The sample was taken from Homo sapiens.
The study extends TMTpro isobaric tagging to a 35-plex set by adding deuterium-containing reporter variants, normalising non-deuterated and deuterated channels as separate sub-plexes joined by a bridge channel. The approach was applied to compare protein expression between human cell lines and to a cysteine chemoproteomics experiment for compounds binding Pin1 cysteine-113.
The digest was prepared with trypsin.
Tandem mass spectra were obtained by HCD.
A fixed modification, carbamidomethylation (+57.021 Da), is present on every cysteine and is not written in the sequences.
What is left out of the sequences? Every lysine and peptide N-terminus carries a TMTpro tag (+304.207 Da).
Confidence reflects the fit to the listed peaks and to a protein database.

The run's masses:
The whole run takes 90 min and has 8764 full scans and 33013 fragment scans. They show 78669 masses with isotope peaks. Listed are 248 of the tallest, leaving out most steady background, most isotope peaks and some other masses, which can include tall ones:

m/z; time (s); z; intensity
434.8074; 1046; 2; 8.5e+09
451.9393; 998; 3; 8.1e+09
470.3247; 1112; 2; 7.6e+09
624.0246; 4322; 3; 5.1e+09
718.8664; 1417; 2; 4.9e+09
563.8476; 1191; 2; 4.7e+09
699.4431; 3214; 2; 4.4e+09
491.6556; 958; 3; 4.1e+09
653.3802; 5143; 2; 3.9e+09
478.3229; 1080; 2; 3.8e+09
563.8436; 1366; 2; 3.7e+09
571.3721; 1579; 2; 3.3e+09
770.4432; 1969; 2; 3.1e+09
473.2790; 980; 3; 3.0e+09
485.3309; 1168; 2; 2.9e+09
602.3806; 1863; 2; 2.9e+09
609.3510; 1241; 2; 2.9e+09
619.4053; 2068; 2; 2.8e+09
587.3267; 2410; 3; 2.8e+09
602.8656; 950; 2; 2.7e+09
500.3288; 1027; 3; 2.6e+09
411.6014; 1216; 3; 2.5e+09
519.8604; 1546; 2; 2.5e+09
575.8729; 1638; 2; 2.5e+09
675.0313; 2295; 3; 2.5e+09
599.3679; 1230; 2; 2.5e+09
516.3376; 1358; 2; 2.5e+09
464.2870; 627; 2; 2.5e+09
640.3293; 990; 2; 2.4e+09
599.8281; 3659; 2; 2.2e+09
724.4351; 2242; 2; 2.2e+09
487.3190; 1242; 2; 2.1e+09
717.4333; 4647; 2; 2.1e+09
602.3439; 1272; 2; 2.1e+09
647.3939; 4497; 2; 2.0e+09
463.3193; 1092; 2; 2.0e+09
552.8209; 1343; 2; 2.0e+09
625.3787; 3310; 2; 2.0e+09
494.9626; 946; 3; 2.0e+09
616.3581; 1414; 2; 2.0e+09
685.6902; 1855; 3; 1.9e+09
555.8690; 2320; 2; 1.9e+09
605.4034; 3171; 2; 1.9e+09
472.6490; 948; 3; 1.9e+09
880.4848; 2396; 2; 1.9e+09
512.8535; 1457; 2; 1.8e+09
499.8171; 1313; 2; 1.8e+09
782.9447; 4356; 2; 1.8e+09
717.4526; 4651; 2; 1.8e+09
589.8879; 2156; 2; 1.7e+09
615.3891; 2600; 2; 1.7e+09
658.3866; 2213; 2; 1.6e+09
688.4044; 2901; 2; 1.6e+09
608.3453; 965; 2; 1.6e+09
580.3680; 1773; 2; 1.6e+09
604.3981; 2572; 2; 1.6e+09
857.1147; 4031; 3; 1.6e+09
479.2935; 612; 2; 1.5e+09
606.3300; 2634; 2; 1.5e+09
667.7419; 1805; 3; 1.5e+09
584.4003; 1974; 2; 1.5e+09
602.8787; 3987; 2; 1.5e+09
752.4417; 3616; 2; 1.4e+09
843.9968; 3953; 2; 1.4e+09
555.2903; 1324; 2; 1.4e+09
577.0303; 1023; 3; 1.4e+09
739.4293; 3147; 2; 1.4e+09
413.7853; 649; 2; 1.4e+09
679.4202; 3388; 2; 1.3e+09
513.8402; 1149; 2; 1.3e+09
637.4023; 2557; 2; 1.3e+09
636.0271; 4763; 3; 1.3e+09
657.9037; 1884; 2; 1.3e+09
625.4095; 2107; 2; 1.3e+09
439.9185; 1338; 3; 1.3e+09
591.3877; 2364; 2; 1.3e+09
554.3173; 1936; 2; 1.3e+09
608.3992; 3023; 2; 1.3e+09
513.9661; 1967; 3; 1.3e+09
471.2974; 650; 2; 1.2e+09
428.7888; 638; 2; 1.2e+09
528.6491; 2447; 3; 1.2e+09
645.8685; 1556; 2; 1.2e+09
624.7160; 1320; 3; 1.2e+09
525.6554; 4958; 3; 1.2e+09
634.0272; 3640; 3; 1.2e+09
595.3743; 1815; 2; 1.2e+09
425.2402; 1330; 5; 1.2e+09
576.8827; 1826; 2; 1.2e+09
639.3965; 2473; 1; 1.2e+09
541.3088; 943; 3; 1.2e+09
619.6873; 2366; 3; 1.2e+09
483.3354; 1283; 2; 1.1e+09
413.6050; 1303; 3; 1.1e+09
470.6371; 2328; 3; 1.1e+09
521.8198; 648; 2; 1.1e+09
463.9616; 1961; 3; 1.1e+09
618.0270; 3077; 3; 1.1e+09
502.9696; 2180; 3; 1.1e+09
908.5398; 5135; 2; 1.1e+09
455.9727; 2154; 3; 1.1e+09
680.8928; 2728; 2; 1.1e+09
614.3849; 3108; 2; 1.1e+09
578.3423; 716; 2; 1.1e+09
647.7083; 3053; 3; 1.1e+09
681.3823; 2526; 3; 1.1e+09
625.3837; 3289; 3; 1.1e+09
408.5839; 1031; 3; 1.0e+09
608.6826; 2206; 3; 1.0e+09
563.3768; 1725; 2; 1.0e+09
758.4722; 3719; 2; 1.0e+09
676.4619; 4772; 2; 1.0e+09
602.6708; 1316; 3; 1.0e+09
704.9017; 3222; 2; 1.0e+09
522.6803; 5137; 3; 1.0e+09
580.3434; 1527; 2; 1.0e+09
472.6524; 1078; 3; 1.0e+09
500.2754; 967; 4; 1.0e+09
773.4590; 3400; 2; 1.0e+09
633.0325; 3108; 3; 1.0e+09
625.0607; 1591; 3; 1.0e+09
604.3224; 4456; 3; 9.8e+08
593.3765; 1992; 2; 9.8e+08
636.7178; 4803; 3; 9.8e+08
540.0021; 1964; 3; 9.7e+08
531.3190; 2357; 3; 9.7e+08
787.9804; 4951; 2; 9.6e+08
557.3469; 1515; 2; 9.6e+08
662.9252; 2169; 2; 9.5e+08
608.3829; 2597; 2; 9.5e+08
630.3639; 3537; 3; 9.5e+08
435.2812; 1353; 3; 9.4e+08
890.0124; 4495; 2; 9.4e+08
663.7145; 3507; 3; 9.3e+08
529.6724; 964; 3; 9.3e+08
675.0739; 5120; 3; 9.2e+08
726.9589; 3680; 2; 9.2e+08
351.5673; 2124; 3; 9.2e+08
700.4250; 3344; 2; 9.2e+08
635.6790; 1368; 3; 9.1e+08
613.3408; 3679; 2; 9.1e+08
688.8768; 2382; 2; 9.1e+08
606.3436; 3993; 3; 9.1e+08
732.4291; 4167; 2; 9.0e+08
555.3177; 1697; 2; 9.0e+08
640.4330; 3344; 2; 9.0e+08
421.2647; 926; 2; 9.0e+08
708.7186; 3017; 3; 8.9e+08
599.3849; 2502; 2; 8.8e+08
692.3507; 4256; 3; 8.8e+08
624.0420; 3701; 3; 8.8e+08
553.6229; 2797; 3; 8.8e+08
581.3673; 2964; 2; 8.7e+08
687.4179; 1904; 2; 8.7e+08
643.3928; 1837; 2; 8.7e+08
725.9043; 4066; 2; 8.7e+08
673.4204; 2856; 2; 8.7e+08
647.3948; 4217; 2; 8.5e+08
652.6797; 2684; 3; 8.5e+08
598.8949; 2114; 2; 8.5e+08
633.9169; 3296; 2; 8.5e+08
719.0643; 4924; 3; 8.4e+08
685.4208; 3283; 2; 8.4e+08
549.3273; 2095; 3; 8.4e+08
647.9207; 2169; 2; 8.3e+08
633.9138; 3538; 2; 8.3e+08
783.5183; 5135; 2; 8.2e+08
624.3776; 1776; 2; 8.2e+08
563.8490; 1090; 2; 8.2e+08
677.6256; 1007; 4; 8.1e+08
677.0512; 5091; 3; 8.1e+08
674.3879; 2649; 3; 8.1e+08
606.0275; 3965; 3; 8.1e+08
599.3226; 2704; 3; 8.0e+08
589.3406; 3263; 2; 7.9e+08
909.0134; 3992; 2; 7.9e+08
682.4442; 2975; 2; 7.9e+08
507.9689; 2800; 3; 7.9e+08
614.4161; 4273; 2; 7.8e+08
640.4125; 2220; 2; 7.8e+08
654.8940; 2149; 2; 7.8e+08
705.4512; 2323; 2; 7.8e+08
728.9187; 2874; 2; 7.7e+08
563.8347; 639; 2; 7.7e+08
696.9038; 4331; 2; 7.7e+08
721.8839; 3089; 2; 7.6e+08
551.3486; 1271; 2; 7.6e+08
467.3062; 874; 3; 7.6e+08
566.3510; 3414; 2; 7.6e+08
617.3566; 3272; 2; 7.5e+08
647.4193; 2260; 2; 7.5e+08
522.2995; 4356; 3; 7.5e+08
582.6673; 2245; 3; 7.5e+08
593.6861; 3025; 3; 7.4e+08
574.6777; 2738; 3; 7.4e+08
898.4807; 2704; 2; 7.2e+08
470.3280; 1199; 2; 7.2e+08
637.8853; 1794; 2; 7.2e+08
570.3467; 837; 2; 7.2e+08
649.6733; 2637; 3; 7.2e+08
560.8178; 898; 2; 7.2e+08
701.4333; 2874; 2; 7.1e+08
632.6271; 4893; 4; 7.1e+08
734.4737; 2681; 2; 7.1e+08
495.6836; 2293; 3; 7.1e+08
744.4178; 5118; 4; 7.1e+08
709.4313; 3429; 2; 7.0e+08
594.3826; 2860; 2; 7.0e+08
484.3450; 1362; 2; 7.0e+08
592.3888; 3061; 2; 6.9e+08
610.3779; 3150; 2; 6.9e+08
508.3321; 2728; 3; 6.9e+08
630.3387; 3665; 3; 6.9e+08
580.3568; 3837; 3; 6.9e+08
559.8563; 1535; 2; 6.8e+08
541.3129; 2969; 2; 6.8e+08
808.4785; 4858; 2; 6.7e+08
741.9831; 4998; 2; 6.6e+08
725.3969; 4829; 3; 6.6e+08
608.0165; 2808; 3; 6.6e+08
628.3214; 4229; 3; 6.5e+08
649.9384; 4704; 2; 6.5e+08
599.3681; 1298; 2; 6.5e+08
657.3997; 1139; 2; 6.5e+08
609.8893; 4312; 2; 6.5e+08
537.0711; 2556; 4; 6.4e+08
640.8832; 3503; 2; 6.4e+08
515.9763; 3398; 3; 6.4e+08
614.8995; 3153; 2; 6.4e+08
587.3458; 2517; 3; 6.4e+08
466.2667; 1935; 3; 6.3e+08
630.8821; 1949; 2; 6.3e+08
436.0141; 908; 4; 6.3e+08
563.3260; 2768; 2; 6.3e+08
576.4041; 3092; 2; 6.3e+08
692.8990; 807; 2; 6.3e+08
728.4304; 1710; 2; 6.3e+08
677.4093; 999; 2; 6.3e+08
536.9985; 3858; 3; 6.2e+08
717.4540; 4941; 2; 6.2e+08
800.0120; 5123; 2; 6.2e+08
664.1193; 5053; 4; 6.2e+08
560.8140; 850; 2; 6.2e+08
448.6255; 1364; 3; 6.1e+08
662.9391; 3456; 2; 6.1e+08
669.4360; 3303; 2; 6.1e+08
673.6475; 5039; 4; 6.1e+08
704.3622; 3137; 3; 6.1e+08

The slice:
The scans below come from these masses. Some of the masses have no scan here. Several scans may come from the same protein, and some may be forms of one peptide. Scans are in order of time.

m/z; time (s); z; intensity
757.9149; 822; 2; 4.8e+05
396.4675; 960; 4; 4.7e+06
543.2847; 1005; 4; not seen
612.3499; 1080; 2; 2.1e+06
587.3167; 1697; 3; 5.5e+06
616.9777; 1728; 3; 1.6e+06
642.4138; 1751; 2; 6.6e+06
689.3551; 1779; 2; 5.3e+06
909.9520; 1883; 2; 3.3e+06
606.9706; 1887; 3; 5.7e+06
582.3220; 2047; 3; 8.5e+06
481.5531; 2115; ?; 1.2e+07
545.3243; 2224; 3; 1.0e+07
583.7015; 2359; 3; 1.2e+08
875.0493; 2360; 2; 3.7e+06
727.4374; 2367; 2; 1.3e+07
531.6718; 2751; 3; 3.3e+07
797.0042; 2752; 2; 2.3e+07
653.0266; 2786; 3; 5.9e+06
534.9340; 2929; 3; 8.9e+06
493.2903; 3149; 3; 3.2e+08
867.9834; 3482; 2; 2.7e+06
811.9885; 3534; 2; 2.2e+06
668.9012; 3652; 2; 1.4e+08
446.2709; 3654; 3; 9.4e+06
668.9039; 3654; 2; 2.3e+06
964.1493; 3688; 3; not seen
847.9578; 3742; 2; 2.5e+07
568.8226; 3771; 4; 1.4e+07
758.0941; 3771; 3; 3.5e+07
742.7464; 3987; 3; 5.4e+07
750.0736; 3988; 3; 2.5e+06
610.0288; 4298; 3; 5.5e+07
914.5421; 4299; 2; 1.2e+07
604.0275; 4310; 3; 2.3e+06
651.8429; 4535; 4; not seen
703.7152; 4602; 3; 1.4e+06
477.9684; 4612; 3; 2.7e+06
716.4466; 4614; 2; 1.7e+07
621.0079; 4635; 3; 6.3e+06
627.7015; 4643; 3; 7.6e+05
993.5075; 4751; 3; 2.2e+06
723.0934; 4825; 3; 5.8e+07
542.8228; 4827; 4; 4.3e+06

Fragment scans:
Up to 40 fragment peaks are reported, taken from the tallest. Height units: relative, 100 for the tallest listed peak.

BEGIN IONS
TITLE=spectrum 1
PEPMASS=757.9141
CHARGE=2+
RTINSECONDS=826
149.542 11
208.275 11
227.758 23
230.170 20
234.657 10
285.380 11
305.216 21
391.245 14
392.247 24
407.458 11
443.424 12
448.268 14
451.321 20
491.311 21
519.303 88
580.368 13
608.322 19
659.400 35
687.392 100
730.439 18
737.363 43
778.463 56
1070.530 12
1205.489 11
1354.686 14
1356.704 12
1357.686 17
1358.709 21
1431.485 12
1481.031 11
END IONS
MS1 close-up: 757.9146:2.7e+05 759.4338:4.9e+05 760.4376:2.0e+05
Interpretation: SSEEPTEK
Est. probability: 98%
Alternatives: none
Peak identities: y1 (451.321), y2 (580.368), y4 (778.463), b1 (392.247), b3 (608.322), b4 (737.363), cleaved tag (305.216)

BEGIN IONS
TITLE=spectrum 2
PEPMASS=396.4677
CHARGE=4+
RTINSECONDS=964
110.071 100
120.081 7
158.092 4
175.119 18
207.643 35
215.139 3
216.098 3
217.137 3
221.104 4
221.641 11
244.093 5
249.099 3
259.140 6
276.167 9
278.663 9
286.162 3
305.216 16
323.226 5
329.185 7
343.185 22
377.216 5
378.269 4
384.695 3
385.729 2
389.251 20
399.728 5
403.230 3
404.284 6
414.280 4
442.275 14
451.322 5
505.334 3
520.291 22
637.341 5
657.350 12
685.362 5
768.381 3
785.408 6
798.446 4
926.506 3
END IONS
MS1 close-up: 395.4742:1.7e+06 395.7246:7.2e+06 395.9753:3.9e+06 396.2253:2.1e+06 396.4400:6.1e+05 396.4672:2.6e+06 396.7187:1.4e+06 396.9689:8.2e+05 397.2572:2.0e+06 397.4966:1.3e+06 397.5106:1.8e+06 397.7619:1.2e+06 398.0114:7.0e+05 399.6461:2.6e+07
Interpretation: HNEIQHMITR
Est. probability: 99%
Alternatives: none
Peak identities: y1 (175.119), y2 (276.167), y3 (389.251), y4 (520.291), y5 (657.350), y5^2 (329.185), y6 (785.408), b1 (442.275), b1^2 (221.641), b2^2 (278.663), b3 (685.362), b3^2 (343.185), b4 (798.446), b4^2 (399.728), b5 (926.506), y1-NH3 (158.092), y2-NH3 (259.140), y6-NH3 (768.381), y6-NH3^2 (384.695), a1 (414.280), int. IT (215.139), int. NE-CO (216.098), int. NE (244.093), imm H (110.071), cleaved tag (305.216)

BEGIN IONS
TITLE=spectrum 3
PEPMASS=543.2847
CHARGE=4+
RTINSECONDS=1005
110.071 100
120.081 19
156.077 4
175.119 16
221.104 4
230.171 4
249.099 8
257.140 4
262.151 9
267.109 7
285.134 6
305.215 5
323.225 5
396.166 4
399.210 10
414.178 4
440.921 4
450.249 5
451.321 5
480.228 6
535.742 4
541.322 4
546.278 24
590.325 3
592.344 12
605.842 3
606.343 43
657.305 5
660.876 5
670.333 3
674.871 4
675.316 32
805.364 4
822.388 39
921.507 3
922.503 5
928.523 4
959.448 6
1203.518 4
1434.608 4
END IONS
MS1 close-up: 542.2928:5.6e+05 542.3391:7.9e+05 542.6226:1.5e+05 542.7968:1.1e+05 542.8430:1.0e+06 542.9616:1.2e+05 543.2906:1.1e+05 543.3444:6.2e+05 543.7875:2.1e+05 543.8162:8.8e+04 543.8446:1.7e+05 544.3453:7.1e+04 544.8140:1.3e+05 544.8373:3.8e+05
Interpretation: KTEDEHFEFHSR
Est. probability: 99%
Alternatives: none
Peak identities: y1 (175.119), y2 (262.151), y3 (399.210), y4 (546.278), y5 (675.316), y6 (822.388), y7 (959.448), y7^2 (480.228), y9 (1203.518), b5^2 (606.343), b6^2 (674.871), b6^3 (450.249), y5-H2O (657.305), y6-NH3 (805.364), y8-H2O^2 (535.742), int. EH-H2O (249.099), int. HF-CO (257.140), int. EH (267.109), int. HF (285.134), int. EHF-H2O (396.166), int. EHF (414.178), imm H (110.071), imm F (120.081), cleaved tag (305.215)

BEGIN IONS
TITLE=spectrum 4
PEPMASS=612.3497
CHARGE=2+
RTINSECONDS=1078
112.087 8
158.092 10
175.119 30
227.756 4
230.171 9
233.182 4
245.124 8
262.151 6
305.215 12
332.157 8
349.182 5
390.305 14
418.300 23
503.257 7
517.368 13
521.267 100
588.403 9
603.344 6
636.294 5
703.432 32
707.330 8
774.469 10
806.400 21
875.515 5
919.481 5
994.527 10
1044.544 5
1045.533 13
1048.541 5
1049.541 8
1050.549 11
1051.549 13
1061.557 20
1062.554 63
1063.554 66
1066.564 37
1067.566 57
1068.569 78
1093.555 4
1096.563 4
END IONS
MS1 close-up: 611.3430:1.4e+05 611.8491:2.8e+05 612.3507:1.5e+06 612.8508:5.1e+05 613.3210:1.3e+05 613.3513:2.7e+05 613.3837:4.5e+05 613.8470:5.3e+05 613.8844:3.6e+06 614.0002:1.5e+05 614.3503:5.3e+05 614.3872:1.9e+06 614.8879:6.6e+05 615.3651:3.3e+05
Interpretation: IVADATSSR
Est. probability: 99%
Alternatives: none
Peak identities: y1 (175.119), y2 (262.151), y3 (349.182), y5 (521.267), y6 (636.294), y7 (707.330), y8 (806.400), b1 (418.300), b2 (517.368), b3 (588.403), b4 (703.432), b5 (774.469), b6 (875.515), y1-NH3 (158.092), y2-NH3 (245.124), y3-NH3 (332.157), y5-H2O (503.257), a1 (390.305), parent-H2O^2 (603.344), imm R-NH3 (112.087), cleaved tag (305.215)

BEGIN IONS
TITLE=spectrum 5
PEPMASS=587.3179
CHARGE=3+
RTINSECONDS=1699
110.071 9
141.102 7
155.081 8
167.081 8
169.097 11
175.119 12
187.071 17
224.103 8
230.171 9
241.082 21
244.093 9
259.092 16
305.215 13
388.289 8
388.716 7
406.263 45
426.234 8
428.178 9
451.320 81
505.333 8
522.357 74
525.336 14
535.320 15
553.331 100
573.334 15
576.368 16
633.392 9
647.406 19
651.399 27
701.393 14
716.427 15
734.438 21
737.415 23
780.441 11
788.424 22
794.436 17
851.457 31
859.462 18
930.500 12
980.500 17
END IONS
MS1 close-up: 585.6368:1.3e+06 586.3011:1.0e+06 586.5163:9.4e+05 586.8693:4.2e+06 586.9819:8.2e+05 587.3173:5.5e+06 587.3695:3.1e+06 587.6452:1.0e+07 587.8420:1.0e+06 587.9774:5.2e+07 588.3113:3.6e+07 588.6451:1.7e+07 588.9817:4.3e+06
Interpretation: TFPSGGEEEAK
Est. probability: 99%
Alternatives: none
Peak identities: y1 (451.320), y2 (522.357), y3 (651.399), y4 (780.441), b1 (406.263), b2 (553.331), b4 (737.415), b5 (794.436), b6 (851.457), b7 (980.500), y2-NH3 (505.333), y3-H2O (633.392), b2-H2O (535.320), a2 (525.336), int. GE (187.071), int. EE-H2O (241.082), int. GGE (244.093), int. EE (259.092), int. PSGGE (428.178), cleaved tag (305.215)

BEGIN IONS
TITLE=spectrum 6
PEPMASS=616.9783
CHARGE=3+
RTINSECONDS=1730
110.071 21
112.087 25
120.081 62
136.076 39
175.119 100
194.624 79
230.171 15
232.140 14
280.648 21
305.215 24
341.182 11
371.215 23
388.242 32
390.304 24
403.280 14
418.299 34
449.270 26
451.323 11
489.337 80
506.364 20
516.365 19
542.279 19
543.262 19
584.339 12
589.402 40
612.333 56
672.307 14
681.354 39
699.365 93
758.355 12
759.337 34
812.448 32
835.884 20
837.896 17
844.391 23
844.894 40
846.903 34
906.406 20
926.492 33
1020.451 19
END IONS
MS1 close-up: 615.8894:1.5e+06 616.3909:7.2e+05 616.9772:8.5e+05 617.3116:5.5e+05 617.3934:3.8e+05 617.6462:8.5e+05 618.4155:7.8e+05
Interpretation: SGYSLNFSEGDGRR
Est. probability: 99%
Alternatives: none
Peak identities: y1 (175.119), y3 (388.242), y3^2 (194.624), y5^2 (280.648), b2 (449.270), b3 (612.333), b4 (699.365), b5 (812.448), b6 (926.492), y3-NH3 (371.215), y5-H2O (542.279), y5-NH3 (543.262), y6-NH3 (672.307), y7-H2O (758.355), y7-NH3 (759.337), y8-NH3 (906.406), y9-NH3 (1020.451), b4-H2O (681.354), a3 (584.339), imm R-NH3 (112.087), imm F (120.081), imm Y (136.076), cleaved tag (305.215)

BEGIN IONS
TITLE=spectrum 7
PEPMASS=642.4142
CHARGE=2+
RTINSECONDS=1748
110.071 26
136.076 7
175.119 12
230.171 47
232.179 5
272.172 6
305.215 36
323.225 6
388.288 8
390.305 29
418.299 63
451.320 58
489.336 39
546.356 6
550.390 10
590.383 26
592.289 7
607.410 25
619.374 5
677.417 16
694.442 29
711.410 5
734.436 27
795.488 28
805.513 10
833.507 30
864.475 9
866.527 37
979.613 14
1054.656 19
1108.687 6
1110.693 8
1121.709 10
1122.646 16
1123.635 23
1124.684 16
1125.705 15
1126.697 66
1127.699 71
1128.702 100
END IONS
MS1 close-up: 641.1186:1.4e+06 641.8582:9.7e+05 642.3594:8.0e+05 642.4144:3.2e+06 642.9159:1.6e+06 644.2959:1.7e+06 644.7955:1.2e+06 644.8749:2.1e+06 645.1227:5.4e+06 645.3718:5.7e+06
Interpretation: LATSGVK
Est. probability: 99%
Alternatives: none
Peak identities: y1 (451.320), y2 (550.390), y3 (607.410), y4 (694.442), y5 (795.488), y6 (866.527), b1 (418.299), b2 (489.336), b3 (590.383), b4 (677.417), b5 (734.436), b6 (833.507), a1 (390.305), a6 (805.513), cleaved tag (305.215)

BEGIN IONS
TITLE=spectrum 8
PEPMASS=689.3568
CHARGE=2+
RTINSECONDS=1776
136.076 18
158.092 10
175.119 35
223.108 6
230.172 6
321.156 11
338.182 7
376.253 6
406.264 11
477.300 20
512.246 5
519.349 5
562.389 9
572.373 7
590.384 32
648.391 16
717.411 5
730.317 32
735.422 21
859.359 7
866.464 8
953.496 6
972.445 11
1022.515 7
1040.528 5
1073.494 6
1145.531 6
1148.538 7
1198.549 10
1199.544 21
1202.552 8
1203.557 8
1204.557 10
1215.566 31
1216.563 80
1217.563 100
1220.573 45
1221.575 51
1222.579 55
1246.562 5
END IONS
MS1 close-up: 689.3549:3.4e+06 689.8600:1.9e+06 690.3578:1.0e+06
Interpretation: TLESMSSYR
Est. probability: 99%
Alternatives: none
Peak identities: y1 (175.119), y2 (338.182), y4 (512.246), y6 (730.317), y7 (859.359), y8 (972.445), b1 (406.264), b2 (519.349), b3 (648.391), b4 (735.422), b5 (866.464), b6 (953.496), b7 (1040.528), y1-NH3 (158.092), y2-NH3 (321.156), b4-H2O (717.411), b7-H2O (1022.515), imm Y (136.076)

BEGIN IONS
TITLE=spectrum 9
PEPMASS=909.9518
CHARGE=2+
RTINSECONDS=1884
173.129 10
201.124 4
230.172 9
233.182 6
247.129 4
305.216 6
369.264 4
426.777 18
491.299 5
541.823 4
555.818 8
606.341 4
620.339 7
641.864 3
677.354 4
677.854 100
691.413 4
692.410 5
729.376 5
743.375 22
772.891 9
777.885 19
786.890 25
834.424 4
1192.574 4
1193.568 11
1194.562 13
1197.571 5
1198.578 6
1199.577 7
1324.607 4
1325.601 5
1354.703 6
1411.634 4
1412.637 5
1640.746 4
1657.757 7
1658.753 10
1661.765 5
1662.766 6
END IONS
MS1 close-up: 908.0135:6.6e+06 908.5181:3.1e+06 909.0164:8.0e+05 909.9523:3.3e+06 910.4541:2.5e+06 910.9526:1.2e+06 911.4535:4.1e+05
Interpretation: KDEEEDMSLD
Est. probability: 90%
Alternatives: none
Peak identities: y2 (247.129), b5^2 (620.339), b6 (1354.703), b6^2 (677.854), b7^2 (743.375), b8^2 (786.890), b8-H2O^2 (777.885), b9-H2O^2 (834.424), int. SL-CO (173.129), int. SL (201.124), cleaved tag (305.216)

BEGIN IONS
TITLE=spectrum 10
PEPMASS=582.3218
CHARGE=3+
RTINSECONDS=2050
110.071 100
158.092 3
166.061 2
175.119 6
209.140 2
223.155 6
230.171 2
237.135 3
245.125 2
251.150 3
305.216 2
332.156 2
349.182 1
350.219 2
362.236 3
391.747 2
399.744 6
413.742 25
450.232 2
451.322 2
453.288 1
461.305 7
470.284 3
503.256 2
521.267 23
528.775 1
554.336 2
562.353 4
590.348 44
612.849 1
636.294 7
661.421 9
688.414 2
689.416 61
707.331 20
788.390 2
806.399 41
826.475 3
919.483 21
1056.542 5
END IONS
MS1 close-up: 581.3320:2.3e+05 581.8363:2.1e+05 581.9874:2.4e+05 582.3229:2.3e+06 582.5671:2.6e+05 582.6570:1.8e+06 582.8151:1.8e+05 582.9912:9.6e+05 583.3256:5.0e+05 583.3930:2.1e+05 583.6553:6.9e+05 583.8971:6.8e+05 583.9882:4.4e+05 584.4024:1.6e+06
Compared with scan 4, this peptide measures about 521.26 Da heavier. Shared peaks include that scan's y1, y3, y5, y6, y7 and y8.
Interpretation: GVEVHIVADATSSR
Est. probability: 99%
Alternatives: none
Peak identities: y1 (175.119), y3 (349.182), y4 (450.232), y5 (521.267), y6 (636.294), y7 (707.331), y8 (806.399), y9 (919.483), y10 (1056.542), y10^2 (528.775), b1 (362.236), b2 (461.305), b3 (590.348), b4 (689.416), b5 (826.475), b5^2 (413.742), b6^2 (470.284), b9^2 (612.849), y1-NH3 (158.092), y2-NH3 (245.125), y3-NH3 (332.156), y5-H2O (503.256), y8-H2O (788.390), a3 (562.353), a4 (661.421), int. VH-CO (209.140), int. HI-CO (223.155), int. VH (237.135), int. HI (251.150), int. VHI (350.219), imm H (110.071), cleaved tag (305.216)

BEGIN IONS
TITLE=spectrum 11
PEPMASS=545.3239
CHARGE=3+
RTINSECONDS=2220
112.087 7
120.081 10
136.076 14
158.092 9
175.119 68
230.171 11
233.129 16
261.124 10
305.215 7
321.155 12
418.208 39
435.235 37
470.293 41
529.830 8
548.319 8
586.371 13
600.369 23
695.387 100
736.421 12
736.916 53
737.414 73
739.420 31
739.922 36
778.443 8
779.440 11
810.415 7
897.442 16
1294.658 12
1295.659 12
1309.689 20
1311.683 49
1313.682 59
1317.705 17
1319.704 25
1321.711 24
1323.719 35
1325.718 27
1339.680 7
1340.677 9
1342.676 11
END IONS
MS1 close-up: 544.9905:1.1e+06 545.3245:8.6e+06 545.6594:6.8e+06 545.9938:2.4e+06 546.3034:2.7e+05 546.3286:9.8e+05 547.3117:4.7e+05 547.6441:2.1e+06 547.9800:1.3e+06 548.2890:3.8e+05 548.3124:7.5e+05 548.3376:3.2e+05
Interpretation: KSDFIPYR
Est. probability: 99%
Alternatives: none
Peak identities: y1 (175.119), y3 (435.235), y4 (548.319), y5 (695.387), y6 (810.415), y7 (897.442), b3^2 (470.293), b5^2 (600.369), y1-NH3 (158.092), y2-NH3 (321.155), y3-NH3 (418.208), imm R-NH3 (112.087), imm F (120.081), imm Y (136.076), cleaved tag (305.215)

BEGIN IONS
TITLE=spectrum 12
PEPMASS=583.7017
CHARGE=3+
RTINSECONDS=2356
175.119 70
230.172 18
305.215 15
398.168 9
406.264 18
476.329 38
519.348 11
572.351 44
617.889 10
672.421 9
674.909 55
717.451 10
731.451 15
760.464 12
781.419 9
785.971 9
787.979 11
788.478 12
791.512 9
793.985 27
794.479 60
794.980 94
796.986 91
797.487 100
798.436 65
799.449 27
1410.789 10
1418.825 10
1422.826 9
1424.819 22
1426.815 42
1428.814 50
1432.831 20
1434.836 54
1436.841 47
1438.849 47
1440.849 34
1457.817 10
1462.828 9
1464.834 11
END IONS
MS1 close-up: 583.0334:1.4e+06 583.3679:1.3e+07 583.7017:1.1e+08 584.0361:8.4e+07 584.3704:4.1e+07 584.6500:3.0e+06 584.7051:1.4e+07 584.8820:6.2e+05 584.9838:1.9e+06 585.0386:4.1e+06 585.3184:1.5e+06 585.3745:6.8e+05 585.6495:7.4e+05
Interpretation: TLKPEGNILR
Est. probability: 99%
Alternatives: none
Peak identities: y1 (175.119), y5 (572.351), y9^2 (672.421), b1 (406.264), b2 (519.348), b3^2 (476.329), b6^2 (617.889), b7^2 (674.909), b8^2 (731.451), y7-NH3 (781.419), int. PEGN (398.168), cleaved tag (305.215)

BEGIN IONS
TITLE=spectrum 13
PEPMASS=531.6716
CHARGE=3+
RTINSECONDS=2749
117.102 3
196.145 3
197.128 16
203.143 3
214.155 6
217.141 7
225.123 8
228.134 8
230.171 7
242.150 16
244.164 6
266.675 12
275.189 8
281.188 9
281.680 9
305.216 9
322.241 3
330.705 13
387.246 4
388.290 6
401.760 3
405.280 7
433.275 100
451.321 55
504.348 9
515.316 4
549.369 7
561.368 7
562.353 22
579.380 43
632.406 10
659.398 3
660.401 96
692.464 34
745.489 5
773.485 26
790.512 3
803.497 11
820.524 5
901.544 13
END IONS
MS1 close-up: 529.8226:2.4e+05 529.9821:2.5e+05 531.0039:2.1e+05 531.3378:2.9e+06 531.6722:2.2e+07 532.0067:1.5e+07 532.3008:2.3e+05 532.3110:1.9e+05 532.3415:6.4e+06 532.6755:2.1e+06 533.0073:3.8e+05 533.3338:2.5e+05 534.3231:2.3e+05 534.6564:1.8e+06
Interpretation: QVQLQLQK
Est. probability: 99%
Alternatives: none
Peak identities: y1 (451.321), y2 (579.380), y3 (692.464), y4 (820.524), b1 (433.275), b3 (660.401), b4 (773.485), b5 (901.544), y2-H2O (561.368), y2-NH3 (562.353), y2-NH3^2 (281.680), y4-NH3 (803.497), b2-NH3 (515.316), a1 (405.280), a2 (504.348), a3 (632.406), a4 (745.489), int. QL-CO (214.155), int. VQ (228.134), int. QL (242.150), cleaved tag (305.216)

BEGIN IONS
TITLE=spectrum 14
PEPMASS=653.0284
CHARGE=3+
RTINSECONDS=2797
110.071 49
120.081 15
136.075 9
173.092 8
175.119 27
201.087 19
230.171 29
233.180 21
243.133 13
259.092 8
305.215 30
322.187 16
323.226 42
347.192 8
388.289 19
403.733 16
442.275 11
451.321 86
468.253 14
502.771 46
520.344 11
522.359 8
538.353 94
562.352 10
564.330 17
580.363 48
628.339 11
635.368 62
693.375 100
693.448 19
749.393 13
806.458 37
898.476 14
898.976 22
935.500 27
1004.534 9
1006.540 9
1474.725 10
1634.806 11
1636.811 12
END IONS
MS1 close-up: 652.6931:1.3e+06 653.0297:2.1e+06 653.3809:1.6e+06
Interpretation: STAELEAEELEK
Est. probability: 99%
Alternatives: none
Peak identities: y1 (451.321), y2 (580.363), y3 (693.448), b3 (564.330), b4 (693.375), b5 (806.458), b6 (935.500), b7 (1006.540), y2-H2O (562.352), cleaved tag (305.215)

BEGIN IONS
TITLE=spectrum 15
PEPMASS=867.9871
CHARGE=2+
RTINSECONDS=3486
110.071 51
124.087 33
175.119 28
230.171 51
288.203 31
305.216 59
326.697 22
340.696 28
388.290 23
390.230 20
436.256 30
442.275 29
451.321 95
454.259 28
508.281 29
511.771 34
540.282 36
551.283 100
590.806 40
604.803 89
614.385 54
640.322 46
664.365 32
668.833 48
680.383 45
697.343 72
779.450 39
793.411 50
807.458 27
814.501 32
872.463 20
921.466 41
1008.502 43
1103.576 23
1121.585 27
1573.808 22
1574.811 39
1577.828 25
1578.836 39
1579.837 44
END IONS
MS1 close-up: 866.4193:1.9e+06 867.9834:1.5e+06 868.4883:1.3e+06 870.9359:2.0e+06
Interpretation: MDIEQSLYK
Est. probability: 99%
Alternatives: none
Peak identities: y1 (451.321), y2 (614.385), y4 (814.501), b1 (436.256), b2 (551.283), b3 (664.365), b4 (793.411), b5 (921.466), b6 (1008.502), b7 (1121.585), b7-H2O (1103.576), cleaved tag (305.216)

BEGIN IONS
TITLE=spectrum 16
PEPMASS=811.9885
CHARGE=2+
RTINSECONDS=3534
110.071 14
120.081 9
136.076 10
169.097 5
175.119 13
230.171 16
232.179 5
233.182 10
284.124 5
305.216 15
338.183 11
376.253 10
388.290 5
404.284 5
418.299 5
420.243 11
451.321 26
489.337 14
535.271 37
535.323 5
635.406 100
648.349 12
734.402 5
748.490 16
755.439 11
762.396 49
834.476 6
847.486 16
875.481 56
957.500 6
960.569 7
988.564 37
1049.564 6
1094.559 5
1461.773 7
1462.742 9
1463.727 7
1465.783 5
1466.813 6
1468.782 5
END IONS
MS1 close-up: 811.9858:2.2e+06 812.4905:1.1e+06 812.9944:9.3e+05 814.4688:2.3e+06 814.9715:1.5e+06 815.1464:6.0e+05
Interpretation: DDINLLPSK
Est. probability: 99%
Alternatives: none
Peak identities: y1 (451.321), y3 (635.406), y4 (748.490), b1 (420.243), b2 (535.271), b3 (648.349), b4 (762.396), b5 (875.481), b6 (988.564), a4 (734.402), a5 (847.486), a6 (960.569), cleaved tag (305.216)

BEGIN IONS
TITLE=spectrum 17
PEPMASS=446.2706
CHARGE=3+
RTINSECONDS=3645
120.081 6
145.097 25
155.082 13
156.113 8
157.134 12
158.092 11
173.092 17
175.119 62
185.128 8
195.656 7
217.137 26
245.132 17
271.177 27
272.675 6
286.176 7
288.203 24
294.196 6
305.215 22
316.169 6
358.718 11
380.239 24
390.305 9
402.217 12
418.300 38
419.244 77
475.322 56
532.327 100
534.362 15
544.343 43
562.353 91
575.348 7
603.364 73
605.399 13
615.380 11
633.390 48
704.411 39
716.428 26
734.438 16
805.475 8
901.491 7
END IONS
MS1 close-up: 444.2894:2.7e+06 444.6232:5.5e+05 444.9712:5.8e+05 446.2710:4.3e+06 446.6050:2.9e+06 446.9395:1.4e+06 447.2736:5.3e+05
Interpretation: LGSATALMIR
Est. probability: 99%
Alternatives: none
Peak identities: y1 (175.119), y2 (288.203), y3 (419.244), y4 (532.327), y5 (603.364), y6 (704.411), b1 (418.300), b2 (475.322), b3 (562.353), b4 (633.390), b5 (734.438), b6 (805.475), y1-NH3 (158.092), y2-NH3 (271.177), y3-NH3 (402.217), y9-H2O (901.491), b3-H2O (544.343), b4-H2O (615.380), b5-H2O (716.428), a1 (390.305), a3 (534.362), a4 (605.399), int. AT-CO (145.097), int. AT-H2O (155.082), int. AL-CO (157.134), int. AT (173.092), int. AL (185.128), int. LM-CO (217.137), int. LM (245.132), int. TAL (286.176), int. ALM (316.169), cleaved tag (305.215)

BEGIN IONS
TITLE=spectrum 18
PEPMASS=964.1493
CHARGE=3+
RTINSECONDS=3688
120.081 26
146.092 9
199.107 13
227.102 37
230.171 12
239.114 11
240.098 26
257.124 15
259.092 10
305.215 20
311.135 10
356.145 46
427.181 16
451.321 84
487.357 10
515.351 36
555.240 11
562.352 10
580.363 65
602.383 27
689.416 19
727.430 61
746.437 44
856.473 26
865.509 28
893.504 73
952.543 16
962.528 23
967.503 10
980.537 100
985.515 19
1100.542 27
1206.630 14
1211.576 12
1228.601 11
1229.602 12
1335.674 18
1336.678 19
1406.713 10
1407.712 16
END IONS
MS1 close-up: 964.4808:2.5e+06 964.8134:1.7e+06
Interpretation: PLSSGFSPEEAQQQDEEFEK
Est. probability: 99%
Alternatives: none
Peak identities: y1 (451.321), y2 (580.363), y3 (727.430), y4 (856.473), y5 (985.515), y6 (1100.542), y7 (1228.601), b2 (515.351), b3 (602.383), b4 (689.416), b5 (746.437), b6 (893.504), b7 (980.537), b9 (1206.630), b10 (1335.674), b11 (1406.713), y2-H2O (562.352), y5-H2O (967.503), y7-NH3 (1211.576), b7-H2O (962.528), a2 (487.357), a6 (865.509), a7 (952.543), int. PE-CO (199.107), int. PE (227.102), int. QQ (257.124), int. EE (259.092), int. PEE (356.145), int. PEEA (427.181), int. PEEAQ (555.240), imm F (120.081), cleaved tag (305.215), y7 M+1 (1229.602), b10 M+1 (1336.678), b11 M+1 (1407.712)

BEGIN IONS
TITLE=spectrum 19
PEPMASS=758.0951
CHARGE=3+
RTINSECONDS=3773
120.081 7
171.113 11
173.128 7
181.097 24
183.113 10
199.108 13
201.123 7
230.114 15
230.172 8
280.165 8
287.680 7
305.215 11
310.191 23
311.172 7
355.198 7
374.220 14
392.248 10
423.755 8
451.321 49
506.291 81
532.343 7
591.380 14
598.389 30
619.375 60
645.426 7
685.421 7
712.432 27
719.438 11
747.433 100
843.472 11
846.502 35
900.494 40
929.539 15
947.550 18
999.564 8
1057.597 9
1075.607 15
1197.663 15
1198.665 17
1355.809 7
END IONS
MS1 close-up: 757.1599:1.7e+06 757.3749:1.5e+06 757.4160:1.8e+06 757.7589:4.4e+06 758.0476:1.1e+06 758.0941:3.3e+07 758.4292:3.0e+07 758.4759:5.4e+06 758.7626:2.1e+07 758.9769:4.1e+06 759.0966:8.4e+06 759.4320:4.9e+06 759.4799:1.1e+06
Interpretation: SNLQVTQPTVGMNFK
Est. probability: 99%
Alternatives: none
Peak identities: y1 (451.321), y2 (598.389), y3 (712.432), y4 (843.472), y5 (900.494), y6 (999.564), y8 (1197.663), b1 (392.248), b2 (506.291), b3 (619.375), b4 (747.433), b5 (846.502), b6 (947.550), b7 (1075.607), b6-H2O (929.539), b7-H2O (1057.597), a3 (591.380), a4 (719.438), int. PT-CO (171.113), int. VT-CO (173.128), int. PT-H2O (181.097), int. VT-H2O (183.113), int. PT (199.108), int. VT (201.123), int. TQ (230.114), int. PTVG (355.198), imm F (120.081), cleaved tag (305.215), y8 M+1 (1198.665)

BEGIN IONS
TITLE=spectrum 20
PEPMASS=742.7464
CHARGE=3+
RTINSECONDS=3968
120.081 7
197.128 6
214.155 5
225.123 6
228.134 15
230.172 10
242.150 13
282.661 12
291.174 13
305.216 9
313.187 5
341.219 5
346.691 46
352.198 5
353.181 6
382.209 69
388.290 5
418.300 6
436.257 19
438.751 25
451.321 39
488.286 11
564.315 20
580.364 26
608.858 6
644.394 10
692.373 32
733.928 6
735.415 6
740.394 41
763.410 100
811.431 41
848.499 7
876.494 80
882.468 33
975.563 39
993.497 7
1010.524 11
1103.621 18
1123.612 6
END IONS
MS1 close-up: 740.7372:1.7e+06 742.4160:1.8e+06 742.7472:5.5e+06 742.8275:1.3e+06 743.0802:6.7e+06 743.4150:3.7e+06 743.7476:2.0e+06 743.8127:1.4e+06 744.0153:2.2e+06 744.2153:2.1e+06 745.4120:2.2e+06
Interpretation: MQQALVQLQAACEK
Est. probability: 99%
Alternatives: none
Peak identities: y1 (451.321), y2 (580.364), y3 (740.394), y4 (811.431), y5 (882.468), y6 (1010.524), y7 (1123.612), b1 (436.257), b2 (564.315), b3 (692.373), b4 (763.410), b5 (876.494), b6 (975.563), b7 (1103.621), y6-NH3 (993.497), a4 (735.415), a5 (848.499), int. QL-CO (214.155), int. VQ (228.134), int. QL (242.150), int. QAL (313.187), int. LVQ (341.219), cleaved tag (305.216)

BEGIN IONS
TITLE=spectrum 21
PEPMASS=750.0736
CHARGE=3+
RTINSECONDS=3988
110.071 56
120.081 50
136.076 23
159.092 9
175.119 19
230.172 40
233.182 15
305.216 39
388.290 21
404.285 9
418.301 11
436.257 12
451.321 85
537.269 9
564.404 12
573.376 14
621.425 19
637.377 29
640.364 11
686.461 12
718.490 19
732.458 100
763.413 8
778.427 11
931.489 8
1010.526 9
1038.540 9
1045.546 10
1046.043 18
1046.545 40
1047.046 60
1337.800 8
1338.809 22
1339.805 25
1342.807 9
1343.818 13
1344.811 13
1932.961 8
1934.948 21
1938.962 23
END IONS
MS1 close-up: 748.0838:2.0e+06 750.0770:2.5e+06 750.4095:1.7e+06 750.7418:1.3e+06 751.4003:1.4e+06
Interpretation: MQQALVQLQAACEK + a sodium ion in place of a proton (+21.982 Da) (site open)
Est. probability: 20%
Alternatives: SRSVSPCSNVESRLLPR, 20%
Different peptides fit this precursor.
Peak identities (top candidate): y1 (451.321), b1 (436.257), b4 (763.413), cleaved tag (305.216)

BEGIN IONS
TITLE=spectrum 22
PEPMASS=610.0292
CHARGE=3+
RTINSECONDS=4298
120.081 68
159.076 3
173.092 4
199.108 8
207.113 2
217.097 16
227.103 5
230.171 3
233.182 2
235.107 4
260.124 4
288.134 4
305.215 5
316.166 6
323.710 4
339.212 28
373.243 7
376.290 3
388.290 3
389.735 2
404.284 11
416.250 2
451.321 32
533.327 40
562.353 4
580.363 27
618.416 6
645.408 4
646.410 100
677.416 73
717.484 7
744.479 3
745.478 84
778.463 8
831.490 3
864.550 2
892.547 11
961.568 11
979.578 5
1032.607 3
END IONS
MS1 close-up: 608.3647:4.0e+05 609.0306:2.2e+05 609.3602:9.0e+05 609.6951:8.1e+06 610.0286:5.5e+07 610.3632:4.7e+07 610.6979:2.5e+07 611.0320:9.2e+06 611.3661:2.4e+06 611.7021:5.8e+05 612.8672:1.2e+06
Interpretation: VELVFSATPEK
Est. probability: 99%
Alternatives: none
Peak identities: y1 (451.321), y2 (580.363), y3 (677.416), y3^2 (339.212), y4 (778.463), y4^2 (389.735), b1 (404.284), b2 (533.327), b3 (646.410), b4 (745.478), b5 (892.547), b6 (979.578), y2-H2O (562.353), y5-H2O (831.490), y5-H2O^2 (416.250), b6-H2O (961.568), b7-H2O (1032.607), a1 (376.290), a3 (618.416), a4 (717.484), a5 (864.550), int. SA (159.076), int. AT (173.092), int. TP (199.108), int. FS-CO (207.113), int. FS-H2O (217.097), int. PE (227.103), int. FS (235.107), int. SAT (260.124), imm F (120.081), cleaved tag (305.215)

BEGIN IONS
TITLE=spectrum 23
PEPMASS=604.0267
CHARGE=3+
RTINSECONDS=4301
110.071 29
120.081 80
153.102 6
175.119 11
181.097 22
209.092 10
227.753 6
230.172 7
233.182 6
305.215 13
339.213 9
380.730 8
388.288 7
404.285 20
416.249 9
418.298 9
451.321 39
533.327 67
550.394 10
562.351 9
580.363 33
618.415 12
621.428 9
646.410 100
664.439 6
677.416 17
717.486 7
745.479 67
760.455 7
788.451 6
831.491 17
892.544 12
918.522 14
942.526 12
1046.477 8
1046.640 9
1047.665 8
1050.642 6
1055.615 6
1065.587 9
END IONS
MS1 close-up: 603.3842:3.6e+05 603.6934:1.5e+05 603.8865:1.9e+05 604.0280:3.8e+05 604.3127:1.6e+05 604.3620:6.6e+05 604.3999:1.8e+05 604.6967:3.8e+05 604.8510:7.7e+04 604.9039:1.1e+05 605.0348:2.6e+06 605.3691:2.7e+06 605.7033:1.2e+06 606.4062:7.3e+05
Relative to scan 22, the neutral mass is about 18.01 Da lighter. Shared peaks include that scan's b2, b3, b4, b5, y1, y2, y3 and y3^2. Moved by the same mass, divided by the ion's charge: scan 22's y4 to 760.455, y4^2 to 380.730.
Interpretation: VELVFSAT(-h2o)PEK
Est. probability: 90%
Alternatives: none
Peak identities: y1 (451.321), y2 (580.363), y3 (677.416), y3^2 (339.213), y4 (760.455), y4^2 (380.730), y5 (831.491), y5^2 (416.249), y6 (918.522), y7 (1065.587), b1 (404.285), b2 (533.327), b3 (646.410), b4 (745.479), b5 (892.544), y2-H2O (562.351), a3 (618.415), a4 (717.486), int. T(-h2o)P-CO (153.102), int. T(-h2o)P (181.097), imm F (120.081), cleaved tag (305.215)

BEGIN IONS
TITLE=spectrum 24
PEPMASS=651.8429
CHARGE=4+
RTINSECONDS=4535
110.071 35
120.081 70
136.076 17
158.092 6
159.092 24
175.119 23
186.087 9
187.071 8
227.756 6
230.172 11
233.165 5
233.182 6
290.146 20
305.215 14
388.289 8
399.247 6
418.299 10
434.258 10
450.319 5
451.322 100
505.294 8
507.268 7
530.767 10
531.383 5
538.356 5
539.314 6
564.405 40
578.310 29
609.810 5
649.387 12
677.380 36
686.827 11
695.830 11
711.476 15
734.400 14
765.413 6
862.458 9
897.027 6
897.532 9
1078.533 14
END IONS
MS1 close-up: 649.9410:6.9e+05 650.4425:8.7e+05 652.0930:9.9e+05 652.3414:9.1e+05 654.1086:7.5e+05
Interpretation: ESGVGQTDWSGVEAGEFLK
Est. probability: 99%
Alternatives: none
Peak identities: y1 (451.322), y2 (564.405), y3 (711.476), y5 (897.532), b1 (434.258), b3 (578.310), b4 (677.380), b5 (734.400), b6 (862.458), b8 (1078.533), a4 (649.387), int. GQ-CO (158.092), int. GQ (186.087), int. GE (187.071), imm F (120.081), imm W (159.092), cleaved tag (305.215)

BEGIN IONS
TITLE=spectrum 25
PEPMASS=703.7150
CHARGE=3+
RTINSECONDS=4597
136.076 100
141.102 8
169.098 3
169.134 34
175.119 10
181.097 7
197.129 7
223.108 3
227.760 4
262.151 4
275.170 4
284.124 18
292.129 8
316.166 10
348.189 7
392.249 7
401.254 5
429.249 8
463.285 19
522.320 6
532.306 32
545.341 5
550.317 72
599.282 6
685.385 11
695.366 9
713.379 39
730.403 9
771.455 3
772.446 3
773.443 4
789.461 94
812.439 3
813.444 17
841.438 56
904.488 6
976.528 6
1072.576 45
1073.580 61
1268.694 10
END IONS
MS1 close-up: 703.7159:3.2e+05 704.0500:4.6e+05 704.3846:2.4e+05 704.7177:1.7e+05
Interpretation: SASYQPVPADPFAIVSR
Est. probability: 99%
Alternatives: none
Peak identities: y1 (175.119), y2 (262.151), y5 (545.341), y7 (789.461), y8 (904.488), y10 (1072.576), y12 (1268.694), b1 (392.249), b2 (463.285), b3 (550.317), b4 (713.379), b5 (841.438), y7-H2O (771.455), b3-H2O (532.306), b4-H2O (695.366), a3 (522.320), a4 (685.385), a5 (813.444), int. PA-CO (141.102), int. PA (169.098), int. PV-CO (169.134), int. PV (197.129), int. PAD (284.124), int. YQ (292.129), int. PFA (316.166), int. PFAI (429.249), int. PADPFA (599.282), imm Y (136.076)

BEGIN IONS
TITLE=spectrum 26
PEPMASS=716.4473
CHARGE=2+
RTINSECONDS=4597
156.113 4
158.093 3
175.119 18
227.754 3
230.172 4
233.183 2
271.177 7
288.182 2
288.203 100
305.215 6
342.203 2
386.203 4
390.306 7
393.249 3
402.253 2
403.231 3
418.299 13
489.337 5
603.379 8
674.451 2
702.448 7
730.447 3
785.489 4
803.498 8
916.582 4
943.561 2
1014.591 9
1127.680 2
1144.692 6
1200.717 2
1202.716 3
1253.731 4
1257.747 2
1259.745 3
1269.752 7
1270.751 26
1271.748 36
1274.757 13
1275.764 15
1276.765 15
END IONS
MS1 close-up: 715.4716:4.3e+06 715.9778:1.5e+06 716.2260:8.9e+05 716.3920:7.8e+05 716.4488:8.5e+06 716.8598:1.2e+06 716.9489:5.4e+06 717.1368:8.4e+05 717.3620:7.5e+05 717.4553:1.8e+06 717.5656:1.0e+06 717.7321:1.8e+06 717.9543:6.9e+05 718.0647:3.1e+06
Interpretation: IANVTLIDLR
Est. probability: 99%
Alternatives: none
Peak identities: y1 (175.119), y2 (288.203), y3 (403.231), y6 (730.447), y8 (943.561), y9 (1014.591), b1 (418.299), b2 (489.337), b3 (603.379), b4 (702.448), b5 (803.498), b6 (916.582), b8 (1144.692), y1-NH3 (158.093), y2-NH3 (271.177), y3-NH3 (386.203), b5-H2O (785.489), a1 (390.306), a4 (674.451), int. LID (342.203), cleaved tag (305.215)

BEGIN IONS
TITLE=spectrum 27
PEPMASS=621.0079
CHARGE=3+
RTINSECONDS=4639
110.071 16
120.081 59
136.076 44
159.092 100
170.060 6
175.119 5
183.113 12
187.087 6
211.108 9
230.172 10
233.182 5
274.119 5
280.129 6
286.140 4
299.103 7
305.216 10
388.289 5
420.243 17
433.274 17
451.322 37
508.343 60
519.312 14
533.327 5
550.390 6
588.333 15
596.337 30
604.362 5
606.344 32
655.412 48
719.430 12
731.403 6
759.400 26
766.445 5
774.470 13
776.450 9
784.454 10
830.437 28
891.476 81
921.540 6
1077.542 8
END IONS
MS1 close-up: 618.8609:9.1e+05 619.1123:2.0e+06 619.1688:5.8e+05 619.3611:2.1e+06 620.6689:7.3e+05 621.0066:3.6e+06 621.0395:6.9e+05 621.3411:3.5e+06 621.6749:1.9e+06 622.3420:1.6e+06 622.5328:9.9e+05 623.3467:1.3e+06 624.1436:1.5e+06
Interpretation: DVSLGDWEFGK
Est. probability: 99%
Alternatives: none
Peak identities: y1 (451.322), y2 (508.343), y3 (655.412), y4 (784.454), b1 (420.243), b2 (519.312), b3 (606.344), b4 (719.430), b5 (776.450), b6 (891.476), y4-H2O (766.445), b3-H2O (588.333), int. LGD (286.140), imm F (120.081), imm W (159.092), cleaved tag (305.216)

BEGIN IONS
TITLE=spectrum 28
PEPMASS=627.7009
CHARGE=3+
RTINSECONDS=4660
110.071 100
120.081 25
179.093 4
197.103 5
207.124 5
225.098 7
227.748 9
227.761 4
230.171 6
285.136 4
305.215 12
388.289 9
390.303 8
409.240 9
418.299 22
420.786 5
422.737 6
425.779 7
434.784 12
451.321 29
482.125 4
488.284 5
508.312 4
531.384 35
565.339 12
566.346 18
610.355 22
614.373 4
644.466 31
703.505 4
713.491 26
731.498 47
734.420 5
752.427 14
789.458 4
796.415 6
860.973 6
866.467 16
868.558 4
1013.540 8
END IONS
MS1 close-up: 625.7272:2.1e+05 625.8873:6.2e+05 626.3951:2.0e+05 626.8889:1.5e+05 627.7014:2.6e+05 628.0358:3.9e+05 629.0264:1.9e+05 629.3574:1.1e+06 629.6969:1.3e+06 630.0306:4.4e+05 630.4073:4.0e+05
Interpretation: ILLSHFNWDK
Est. probability: 99%
Alternatives: none
Peak identities: y1 (451.321), y2 (566.346), y3 (752.427), y4 (866.467), y5 (1013.540), b1 (418.299), b2 (531.384), b3 (644.466), b4 (731.498), b5 (868.558), b5^2 (434.784), b6^2 (508.312), b7^2 (565.339), y3-H2O (734.420), b4-H2O (713.491), b5-H2O^2 (425.779), a1 (390.303), a4 (703.505), int. SH-CO (197.103), int. SH (225.098), int. HF (285.136), imm H (110.071), imm F (120.081), cleaved tag (305.215)

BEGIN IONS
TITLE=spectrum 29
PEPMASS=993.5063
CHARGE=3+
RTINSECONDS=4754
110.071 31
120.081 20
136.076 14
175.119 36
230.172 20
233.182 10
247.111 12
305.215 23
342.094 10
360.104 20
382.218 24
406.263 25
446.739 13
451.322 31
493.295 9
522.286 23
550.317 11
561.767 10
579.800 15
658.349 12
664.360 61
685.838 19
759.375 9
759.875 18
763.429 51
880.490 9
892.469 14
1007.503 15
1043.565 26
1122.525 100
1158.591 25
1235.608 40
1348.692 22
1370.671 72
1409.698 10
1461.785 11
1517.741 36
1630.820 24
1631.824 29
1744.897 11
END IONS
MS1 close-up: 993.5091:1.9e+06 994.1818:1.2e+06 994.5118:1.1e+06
Interpretation: TSGNVEDDLIIFPDDCEFKR
Est. probability: 99%
Alternatives: none
Peak identities: y1 (175.119), y5 (1043.565), y5^2 (522.286), y6 (1158.591), y6^2 (579.800), y8 (1370.671), y8^2 (685.838), y9 (1517.741), y9^2 (759.375), y10 (1630.820), b1 (406.263), b2 (493.295), b3 (550.317), b4 (664.360), b5 (763.429), b6 (892.469), b7 (1007.503), b8 (1122.525), b9 (1235.608), b10 (1348.692), b11 (1461.785), int. EDD-H2O (342.094), int. EDD (360.104), imm F (120.081), cleaved tag (305.215), y10 M+1 (1631.824)

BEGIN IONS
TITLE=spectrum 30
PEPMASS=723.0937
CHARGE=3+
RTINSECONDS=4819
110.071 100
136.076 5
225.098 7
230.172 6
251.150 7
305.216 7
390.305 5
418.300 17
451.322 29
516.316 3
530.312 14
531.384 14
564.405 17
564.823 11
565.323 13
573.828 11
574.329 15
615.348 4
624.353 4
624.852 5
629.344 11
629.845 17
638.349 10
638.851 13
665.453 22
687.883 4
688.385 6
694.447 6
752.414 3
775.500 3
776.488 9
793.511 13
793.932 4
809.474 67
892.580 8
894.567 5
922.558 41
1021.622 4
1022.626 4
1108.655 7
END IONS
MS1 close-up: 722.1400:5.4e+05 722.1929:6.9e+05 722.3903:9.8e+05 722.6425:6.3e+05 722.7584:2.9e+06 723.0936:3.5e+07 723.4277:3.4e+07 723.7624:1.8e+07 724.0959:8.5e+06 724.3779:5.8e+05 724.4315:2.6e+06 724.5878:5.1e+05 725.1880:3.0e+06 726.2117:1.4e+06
Interpretation: ILYDLHSEVQTLK
Est. probability: 99%
Alternatives: none
Peak identities: y1 (451.322), y2 (564.405), y3 (665.453), y4 (793.511), y5 (892.580), y6 (1021.622), y7 (1108.655), b1 (418.300), b2 (531.384), b3 (694.447), b4 (809.474), b5 (922.558), b6^2 (530.312), b7^2 (573.828), b8^2 (638.349), b9^2 (687.883), y4-H2O (775.500), y4-NH3 (776.488), b7-H2O^2 (564.823), b8-H2O^2 (629.344), a1 (390.305), a5 (894.567), int. HS (225.098), int. LH (251.150), imm H (110.071), imm Y (136.076), cleaved tag (305.216), b7-H2O^2 M+1 (565.323), b7^2 M+1 (574.329), b8^2 M+1 (638.851), b9^2 M+1 (688.385), y6 M+1 (1022.626)

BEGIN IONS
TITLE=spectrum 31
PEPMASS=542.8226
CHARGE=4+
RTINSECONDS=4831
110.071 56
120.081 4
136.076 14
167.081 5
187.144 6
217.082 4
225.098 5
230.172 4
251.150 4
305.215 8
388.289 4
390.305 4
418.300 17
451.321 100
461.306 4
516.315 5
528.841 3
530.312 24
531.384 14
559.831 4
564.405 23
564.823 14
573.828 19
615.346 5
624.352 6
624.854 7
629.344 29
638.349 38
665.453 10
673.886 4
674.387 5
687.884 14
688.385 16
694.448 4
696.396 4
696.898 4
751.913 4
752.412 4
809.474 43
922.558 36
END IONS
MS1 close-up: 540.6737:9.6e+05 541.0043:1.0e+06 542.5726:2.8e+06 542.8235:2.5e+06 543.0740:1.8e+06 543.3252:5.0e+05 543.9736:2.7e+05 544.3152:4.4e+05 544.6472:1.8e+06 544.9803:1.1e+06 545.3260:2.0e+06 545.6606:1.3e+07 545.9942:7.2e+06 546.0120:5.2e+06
Interpretation: ILYDLHSEVQTLK at M+1
Est. probability: 99%
Alternatives: none
Peak identities: y1 (451.321), y2 (564.405), y3 (665.453), b1 (418.300), b2 (531.384), b3 (694.448), b4 (809.474), b5 (922.558), b6^2 (530.312), b7^2 (573.828), b8^2 (638.349), b9^2 (687.884), b10^2 (751.913), b7-H2O^2 (564.823), b8-H2O^2 (629.344), a1 (390.305), int. SE (217.082), int. HS (225.098), int. LH (251.150), imm H (110.071), imm Y (136.076), cleaved tag (305.215), b9^2 M+1 (688.385), b10^2 M+1 (752.412)

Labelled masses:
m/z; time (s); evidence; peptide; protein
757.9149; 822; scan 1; SSEEPTEK; CIZ1
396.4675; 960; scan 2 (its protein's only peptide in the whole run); HNEIQHMITR; MTERF3 (rests on one peptide)
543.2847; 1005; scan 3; KTEDEHFEFHSR; TPX2
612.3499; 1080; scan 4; IVADATSSR; ISOC1
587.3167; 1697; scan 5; TFPSGGEEEAK; TNKS1BP1
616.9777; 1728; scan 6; SGYSLNFSEGDGRR; BAZ2A
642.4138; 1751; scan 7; LATSGVK; AMOT
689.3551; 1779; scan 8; TLESMSSYR; BAZ2A
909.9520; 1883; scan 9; KDEEEDMSLD; ADRM1
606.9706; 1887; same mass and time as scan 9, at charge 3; KDEEEDMSLD; ADRM1
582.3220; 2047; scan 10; GVEVHIVADATSSR; ISOC1
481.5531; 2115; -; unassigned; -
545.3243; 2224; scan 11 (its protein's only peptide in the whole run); KSDFIPYR; KIF1C (rests on one peptide)
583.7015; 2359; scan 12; TLKPEGNILR; NOP53
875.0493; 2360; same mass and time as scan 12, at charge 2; TLKPEGNILR; NOP53
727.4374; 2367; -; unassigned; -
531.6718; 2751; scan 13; QVQLQLQK; CIZ1
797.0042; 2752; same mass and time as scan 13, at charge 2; QVQLQLQK; CIZ1
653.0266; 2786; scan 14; STAELEAEELEK; TPX2
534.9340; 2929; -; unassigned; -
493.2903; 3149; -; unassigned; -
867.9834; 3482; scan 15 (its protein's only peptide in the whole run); MDIEQSLYK; SMARCA1 (rests on one peptide)
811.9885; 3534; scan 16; DDINLLPSK; TPX2
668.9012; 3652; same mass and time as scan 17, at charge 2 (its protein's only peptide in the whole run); LGSATALMIR; MRPS2 (rests on one peptide)
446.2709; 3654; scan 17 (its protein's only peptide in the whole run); LGSATALMIR; MRPS2 (rests on one peptide)
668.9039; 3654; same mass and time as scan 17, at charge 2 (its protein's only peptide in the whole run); LGSATALMIR; MRPS2 (rests on one peptide)
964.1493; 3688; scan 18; PLSSGFSPEEAQQQDEEFEK; TNKS1BP1
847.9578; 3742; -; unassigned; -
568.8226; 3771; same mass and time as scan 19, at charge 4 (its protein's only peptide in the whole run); SNLQVTQPTVGMNFK; RPS17 (rests on one peptide)
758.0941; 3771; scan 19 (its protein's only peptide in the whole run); SNLQVTQPTVGMNFK; RPS17 (rests on one peptide)
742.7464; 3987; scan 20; MQQALVQLQAACEK; AMOT
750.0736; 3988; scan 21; MQQALVQLQAACEK with a sodium ion in place of a proton (+21.982 Da) (unlocalised) (only a guess); AMOT, if the peptide is right
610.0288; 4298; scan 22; VELVFSATPEK; TNS3
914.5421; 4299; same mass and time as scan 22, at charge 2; VELVFSATPEK; TNS3
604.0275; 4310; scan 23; VELVFSAT(-h2o)PEK; TNS3
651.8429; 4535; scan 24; ESGVGQTDWSGVEAGEFLK; TNKS1BP1
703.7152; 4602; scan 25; SASYQPVPADPFAIVSR; AMOT
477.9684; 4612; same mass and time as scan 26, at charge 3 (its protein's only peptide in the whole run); IANVTLIDLR; KDM2A (rests on one peptide)
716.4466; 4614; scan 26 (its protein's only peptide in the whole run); IANVTLIDLR; KDM2A (rests on one peptide)
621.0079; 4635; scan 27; DVSLGDWEFGK; TNKS1BP1
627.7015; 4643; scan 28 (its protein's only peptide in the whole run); ILLSHFNWDK; ARIH1 (rests on one peptide)
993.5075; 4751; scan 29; TSGNVEDDLIIFPDDCEFKR; ADRM1
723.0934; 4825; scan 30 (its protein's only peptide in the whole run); ILYDLHSEVQTLK; SKA3 (rests on one peptide)
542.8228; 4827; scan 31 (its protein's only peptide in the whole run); ILYDLHSEVQTLK at M+1; SKA3 (rests on one peptide)

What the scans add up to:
- Scans 1 and 13: 2 peptides of Cip1-interacting zinc finger protein (CIZ1, Q9ULV3). These scans cover residues 264-271 and 418-425 of its 898 residues.
- Scans 3, 14 and 16: 3 peptides of Targeting protein for Xklp2 (TPX2, Q9ULW0). These scans cover residues 349-357, 385-396 and 449-460 of its 747 residues.
- Scans 4 and 10: 2 peptides of Isochorismatase domain-containing protein 1 (ISOC1, Q96CN7). These scans cover residues 227-240 of its 298 residues.
- Scans 5, 18, 24 and 27: 4 peptides of 182 kDa tankyrase-1-binding protein (TNKS1BP1, Q9C0C2). These scans cover residues 403-413, 880-890, 981-1000 and 1252-1270 of its 1729 residues.
- Scans 6 and 8: 2 peptides of Bromodomain adjacent to zinc finger domain protein 2A (BAZ2A, Q9UIF9). These scans cover residues 995-1003 and 1747-1760 of its 1905 residues.
- Scans 7, 20 and 25: 3 peptides of Angiomotin (AMOT, Q4VCS5). These scans cover residues 183-189, 417-433 and 606-619 of its 1084 residues. Scan 21 may belong here too.
- Scans 9 and 29: 2 peptides of Proteasomal ubiquitin receptor ADRM1 (ADRM1, Q16186). These scans cover residues 65-84 and 398-407 of its 407 residues.